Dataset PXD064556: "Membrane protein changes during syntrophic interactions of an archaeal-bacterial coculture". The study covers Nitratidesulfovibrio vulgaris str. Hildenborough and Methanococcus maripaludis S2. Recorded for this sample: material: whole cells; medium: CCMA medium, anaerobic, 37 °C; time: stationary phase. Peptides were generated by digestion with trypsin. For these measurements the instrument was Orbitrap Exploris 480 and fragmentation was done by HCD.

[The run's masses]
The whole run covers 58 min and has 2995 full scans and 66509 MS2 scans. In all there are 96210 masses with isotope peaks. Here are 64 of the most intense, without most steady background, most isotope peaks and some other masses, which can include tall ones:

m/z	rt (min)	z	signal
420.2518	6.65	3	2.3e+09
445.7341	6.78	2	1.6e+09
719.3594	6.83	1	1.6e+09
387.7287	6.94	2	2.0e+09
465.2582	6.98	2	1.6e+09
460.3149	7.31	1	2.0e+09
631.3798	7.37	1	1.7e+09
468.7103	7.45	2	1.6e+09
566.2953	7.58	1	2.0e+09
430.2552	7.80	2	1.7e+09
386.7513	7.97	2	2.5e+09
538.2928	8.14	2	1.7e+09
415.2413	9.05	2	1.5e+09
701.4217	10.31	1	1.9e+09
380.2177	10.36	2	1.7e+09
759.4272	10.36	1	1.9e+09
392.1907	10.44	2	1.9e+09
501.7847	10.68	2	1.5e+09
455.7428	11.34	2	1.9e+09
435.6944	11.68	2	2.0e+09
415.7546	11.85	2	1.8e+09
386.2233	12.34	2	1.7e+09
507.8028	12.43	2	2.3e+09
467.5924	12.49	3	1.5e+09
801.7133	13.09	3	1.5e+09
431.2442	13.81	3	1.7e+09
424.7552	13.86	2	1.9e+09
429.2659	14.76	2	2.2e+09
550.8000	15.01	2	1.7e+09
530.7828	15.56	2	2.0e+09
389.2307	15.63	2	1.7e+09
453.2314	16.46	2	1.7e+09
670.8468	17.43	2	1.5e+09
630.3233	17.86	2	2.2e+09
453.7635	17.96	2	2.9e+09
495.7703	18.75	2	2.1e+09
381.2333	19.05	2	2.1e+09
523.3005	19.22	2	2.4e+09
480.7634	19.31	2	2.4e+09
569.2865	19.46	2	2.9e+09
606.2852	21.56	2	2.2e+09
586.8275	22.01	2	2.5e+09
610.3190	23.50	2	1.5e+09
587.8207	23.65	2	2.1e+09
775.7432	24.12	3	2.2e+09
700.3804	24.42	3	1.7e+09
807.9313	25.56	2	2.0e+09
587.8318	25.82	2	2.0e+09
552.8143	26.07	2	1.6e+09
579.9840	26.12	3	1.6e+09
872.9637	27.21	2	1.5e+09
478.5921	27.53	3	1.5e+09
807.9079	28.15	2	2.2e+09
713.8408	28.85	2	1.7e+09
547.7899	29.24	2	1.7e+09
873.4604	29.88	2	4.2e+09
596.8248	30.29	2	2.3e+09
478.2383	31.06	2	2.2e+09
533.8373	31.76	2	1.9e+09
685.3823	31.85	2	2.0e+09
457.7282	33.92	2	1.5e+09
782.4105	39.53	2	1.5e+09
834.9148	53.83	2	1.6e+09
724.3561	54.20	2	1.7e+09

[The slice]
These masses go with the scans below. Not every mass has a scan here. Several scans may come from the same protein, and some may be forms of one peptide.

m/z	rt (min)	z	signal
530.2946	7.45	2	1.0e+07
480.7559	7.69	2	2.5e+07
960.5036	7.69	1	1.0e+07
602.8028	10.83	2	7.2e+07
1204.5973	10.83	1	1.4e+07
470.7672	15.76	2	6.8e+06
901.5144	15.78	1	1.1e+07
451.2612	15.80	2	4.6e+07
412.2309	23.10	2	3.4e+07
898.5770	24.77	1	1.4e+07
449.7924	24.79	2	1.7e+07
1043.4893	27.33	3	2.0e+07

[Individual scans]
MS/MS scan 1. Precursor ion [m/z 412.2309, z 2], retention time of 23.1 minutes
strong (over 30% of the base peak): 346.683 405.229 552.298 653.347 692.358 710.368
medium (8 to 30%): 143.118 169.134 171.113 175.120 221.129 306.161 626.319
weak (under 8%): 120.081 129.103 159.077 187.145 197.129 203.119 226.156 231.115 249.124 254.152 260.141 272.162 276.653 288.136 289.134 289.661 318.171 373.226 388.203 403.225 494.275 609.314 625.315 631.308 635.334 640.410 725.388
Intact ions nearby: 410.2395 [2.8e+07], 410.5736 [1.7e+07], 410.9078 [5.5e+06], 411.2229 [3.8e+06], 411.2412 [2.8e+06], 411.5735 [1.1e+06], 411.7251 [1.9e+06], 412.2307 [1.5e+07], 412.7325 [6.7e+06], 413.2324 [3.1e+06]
Best candidate: LGTFVMR - 99%
Explained peaks: 120.08 is immonium F; 143.12 is a2; 159.08 is int. GT; 171.11 is b2; 175.12 is y1; 221.13 is int. TF-CO; 231.12 is int. TF-H2O; 249.12 is int. TF; 254.15 is b3-H2O; 272.16 is b3; 276.65 is y4++; 289.13 is y2-NH3; 306.16 is y2; 318.17 is y5-H2O++; 346.68 is y6-H2O++; 388.20 is y3-NH3; 403.23 is prec-H2O++; 405.23 is y3; 552.30 is y4; 635.33 is y5-H2O; 653.35 is y5; 692.36 is y6-H2O; 710.37 is y6

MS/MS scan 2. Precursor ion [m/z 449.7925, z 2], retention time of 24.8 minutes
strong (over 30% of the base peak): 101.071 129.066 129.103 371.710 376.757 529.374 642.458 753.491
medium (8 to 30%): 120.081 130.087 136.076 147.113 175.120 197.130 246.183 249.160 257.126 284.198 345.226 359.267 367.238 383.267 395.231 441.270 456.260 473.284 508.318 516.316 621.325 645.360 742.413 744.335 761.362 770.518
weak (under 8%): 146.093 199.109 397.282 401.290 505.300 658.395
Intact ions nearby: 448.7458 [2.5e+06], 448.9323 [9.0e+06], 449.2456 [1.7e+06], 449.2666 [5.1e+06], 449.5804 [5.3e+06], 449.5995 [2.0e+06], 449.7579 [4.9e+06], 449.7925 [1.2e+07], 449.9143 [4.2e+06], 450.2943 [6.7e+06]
Best candidate: GAQLGILVK - 99%
Explained peaks: 101.07 is a2; 129.07 is b2; 129.10 is y1-H2O; 130.09 is y1-NH3; 147.11 is y1; 246.18 is y2; 257.13 is b3; 284.20 is int. LGI; 359.27 is y3; 383.27 is int. GILV; 397.28 is int. LGIL; 529.37 is y5; 642.46 is y6; 753.49 is y7-NH3; 770.52 is y7
Likely also present: GVPEDLLR [z=2] - 175.12 is y1; 401.29 is y3; 516.32 is y4; 645.36 is y5; 742.41 is y6

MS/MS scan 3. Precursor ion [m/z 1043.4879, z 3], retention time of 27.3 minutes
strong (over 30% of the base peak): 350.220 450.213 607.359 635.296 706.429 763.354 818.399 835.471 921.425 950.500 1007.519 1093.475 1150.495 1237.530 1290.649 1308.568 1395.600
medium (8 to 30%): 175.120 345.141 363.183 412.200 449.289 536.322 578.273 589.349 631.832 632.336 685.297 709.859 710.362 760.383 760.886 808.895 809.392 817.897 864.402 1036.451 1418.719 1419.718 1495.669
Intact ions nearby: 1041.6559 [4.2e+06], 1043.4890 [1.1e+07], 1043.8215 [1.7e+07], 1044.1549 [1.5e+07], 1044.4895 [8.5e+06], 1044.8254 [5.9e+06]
Best candidate: LVHVSAVEDGPWQTDVSASGGDGTQGGASGMR - 99%
Explained peaks: 175.12 is y1; 345.14 is int. QTD; 350.22 is b3; 363.18 is y3; 412.20 is int. PWQ; 449.29 is b4; 450.21 is y4; 536.32 is b5; 578.27 is y6; 589.35 is b6-H2O; 607.36 is b6; 635.30 is y7; 706.43 is b7; 709.86 is b13++; 710.36 is b13++ iso1; 760.38 is b14++; 760.89 is b14++ iso1; 763.35 is y8; 808.90 is b15-H2O++; 809.39 is b15-NH3++; 817.90 is b15++; 818.40 is b15++ iso1; 835.47 is b8; 864.40 is y9; 921.43 is y10; 950.50 is b9; 1007.52 is b10; 1036.45 is y11; 1093.48 is y12; 1150.50 is y13; 1237.53 is y14; 1290.65 is b12; 1308.57 is y15; 1395.60 is y16; 1418.72 is b13; 1419.72 is b13 iso1

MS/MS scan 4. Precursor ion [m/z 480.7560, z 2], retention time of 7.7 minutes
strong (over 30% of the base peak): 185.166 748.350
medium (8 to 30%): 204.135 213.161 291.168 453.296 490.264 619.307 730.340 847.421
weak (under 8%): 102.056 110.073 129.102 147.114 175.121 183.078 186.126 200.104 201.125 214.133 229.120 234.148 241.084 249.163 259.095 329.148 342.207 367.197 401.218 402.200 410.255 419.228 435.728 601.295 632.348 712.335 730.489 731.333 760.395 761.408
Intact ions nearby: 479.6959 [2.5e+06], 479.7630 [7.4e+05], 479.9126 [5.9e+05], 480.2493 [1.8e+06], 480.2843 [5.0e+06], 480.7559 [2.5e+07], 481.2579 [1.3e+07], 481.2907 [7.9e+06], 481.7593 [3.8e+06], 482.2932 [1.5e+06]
Best candidate: LVEEAQGSK - 99%
Explained peaks: 102.06 is immonium E; 129.10 is y1-H2O; 147.11 is y1; 185.17 is a2; 200.10 is int. AQ; 201.13 is int. VE-CO; 213.16 is b2; 229.12 is int. VE; 234.15 is y2; 241.08 is int. EE-H2O; 259.10 is int. EE; 291.17 is y3; 329.15 is int. EAQ; 342.21 is b3; 401.22 is y4-H2O; 402.20 is y4-NH3; 419.23 is y4; 490.26 is y5; 601.30 is y6-H2O; 619.31 is y6; 730.34 is y7-H2O; 731.33 is y7-NH3; 748.35 is y7; 847.42 is y8

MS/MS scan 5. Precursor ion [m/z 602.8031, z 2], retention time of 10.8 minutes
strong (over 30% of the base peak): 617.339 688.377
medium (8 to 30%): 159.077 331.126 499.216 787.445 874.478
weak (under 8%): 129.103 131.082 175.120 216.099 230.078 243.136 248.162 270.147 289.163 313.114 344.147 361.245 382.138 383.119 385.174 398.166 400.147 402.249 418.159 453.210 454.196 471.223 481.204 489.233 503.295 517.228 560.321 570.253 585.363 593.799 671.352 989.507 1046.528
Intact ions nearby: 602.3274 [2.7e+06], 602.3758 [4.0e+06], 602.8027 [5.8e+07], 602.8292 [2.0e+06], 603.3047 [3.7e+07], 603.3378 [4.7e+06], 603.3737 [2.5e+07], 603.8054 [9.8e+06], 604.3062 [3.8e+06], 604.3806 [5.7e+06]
Best candidate: TGGDSVAGGTINR - 99%
Explained peaks: 131.08 is a2; 159.08 is b2; 175.12 is y1; 216.10 is b3; 230.08 is int. GGD; 289.16 is y2; 313.11 is b4-H2O; 331.13 is b4; 400.15 is b5-H2O; 402.25 is y3; 418.16 is b5; 489.23 is a6; 499.22 is b6-H2O; 503.30 is y4; 517.23 is b6; 560.32 is y5; 570.25 is b7-H2O; 593.80 is prec-H2O++; 617.34 is y6; 671.35 is y7-NH3; 688.38 is y7; 787.45 is y8; 874.48 is y9; 989.51 is y10; 1046.53 is y11

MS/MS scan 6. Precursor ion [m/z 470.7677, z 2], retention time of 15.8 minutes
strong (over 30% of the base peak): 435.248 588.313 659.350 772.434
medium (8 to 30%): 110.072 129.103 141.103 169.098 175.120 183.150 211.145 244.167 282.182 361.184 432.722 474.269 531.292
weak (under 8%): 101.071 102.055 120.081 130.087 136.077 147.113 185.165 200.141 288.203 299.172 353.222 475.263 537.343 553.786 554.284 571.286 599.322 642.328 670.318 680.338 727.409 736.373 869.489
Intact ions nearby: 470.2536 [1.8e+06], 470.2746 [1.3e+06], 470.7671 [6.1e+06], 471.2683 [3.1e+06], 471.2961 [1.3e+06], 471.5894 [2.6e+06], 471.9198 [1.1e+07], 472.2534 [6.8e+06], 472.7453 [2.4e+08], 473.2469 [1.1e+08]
Best candidate: APIANIADR - 99%
Explained peaks: 141.10 is a2; 169.10 is b2; 175.12 is y1; 183.15 is int. PI-CO; 211.15 is int. PI; 282.18 is b3; 299.17 is int. IAN; 353.22 is b4; 361.18 is y3; 435.25 is y8++; 474.27 is y4; 571.29 is y5-NH3; 588.31 is y5; 642.33 is y6-NH3; 659.35 is y6; 772.43 is y7; 869.49 is y8

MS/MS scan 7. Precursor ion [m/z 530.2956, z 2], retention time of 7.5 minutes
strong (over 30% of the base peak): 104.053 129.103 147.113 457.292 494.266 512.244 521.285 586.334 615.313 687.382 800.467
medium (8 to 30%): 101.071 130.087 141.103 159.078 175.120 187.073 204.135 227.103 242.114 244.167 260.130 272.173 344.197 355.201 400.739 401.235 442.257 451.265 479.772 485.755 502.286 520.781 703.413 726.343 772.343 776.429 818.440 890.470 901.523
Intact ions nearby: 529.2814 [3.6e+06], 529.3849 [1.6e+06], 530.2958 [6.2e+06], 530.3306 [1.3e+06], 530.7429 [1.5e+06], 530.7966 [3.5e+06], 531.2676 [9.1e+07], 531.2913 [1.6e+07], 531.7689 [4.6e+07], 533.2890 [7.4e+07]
Best candidate: TGTLTEGKPR - 99%
Explained peaks: 159.08 is b2; 175.12 is y1; 187.07 is int. EG; 242.11 is b3-H2O; 272.17 is y2; 344.20 is y6++; 355.20 is b4-H2O; 400.74 is y7++; 442.26 is y8-H2O++; 451.27 is y8++; 457.29 is y4; 479.77 is y9++; 586.33 is y5; 687.38 is y6; 800.47 is y7; 901.52 is y8

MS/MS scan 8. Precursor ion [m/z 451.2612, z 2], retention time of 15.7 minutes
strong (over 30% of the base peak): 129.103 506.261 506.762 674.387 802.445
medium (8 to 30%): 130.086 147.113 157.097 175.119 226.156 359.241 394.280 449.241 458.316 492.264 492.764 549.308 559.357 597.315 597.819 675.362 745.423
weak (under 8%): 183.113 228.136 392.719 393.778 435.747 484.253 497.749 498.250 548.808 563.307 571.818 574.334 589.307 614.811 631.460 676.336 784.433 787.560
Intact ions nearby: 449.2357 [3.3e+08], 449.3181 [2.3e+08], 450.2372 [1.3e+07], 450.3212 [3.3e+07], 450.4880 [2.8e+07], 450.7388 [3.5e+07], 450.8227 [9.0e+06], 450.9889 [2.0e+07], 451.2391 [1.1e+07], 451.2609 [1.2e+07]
Best candidate: VGADTVLAR - 99%
Explained peaks: 129.10 is a2; 157.10 is b2; 175.12 is y1; 228.14 is b3; 359.24 is y3; 392.72 is y8-H2O++; 458.32 is y4; 559.36 is y5; 674.39 is y6; 745.42 is y7; 784.43 is y8-H2O; 802.45 is y8

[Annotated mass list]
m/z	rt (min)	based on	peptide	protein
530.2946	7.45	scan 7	TGTLTEGKPR	Copper-translocating P-type ATPase (Q729M6)
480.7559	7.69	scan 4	LVEEAQGSK	Copper-translocating P-type ATPase (Q729M6)
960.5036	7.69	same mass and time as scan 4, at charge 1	LVEEAQGSK	Copper-translocating P-type ATPase (Q729M6)
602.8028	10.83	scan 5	TGGDSVAGGTINR	Copper-translocating P-type ATPase (Q729M6)
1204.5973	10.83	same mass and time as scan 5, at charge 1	TGGDSVAGGTINR	Copper-translocating P-type ATPase (Q729M6)
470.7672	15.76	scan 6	APIANIADR	Copper-translocating P-type ATPase (Q729M6)
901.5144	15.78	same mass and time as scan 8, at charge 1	VGADTVLAR	Copper-translocating P-type ATPase (Q729M6)
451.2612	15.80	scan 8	VGADTVLAR	Copper-translocating P-type ATPase (Q729M6)
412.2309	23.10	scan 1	LGTFVMR	Copper-translocating P-type ATPase (Q729M6)
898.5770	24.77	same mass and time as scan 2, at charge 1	GAQLGILVK	Copper-translocating P-type ATPase (Q729M6)
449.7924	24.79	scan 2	GAQLGILVK	Copper-translocating P-type ATPase (Q729M6)
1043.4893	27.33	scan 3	LVHVSAVEDGPWQTDVSASGGDGTQGGASGMR	Copper-translocating P-type ATPase (Q729M6)

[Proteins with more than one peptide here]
- Scans 1, 2, 3, 4, 5, 6, 7 and 8: 8 peptides of Copper-translocating P-type ATPase (DVU_2324, Q729M6, Nitratidesulfovibrio vulgaris). These scans cover residues 407-426, 430-438, 442-459, 521-529 and 548-589 of its 905 residues.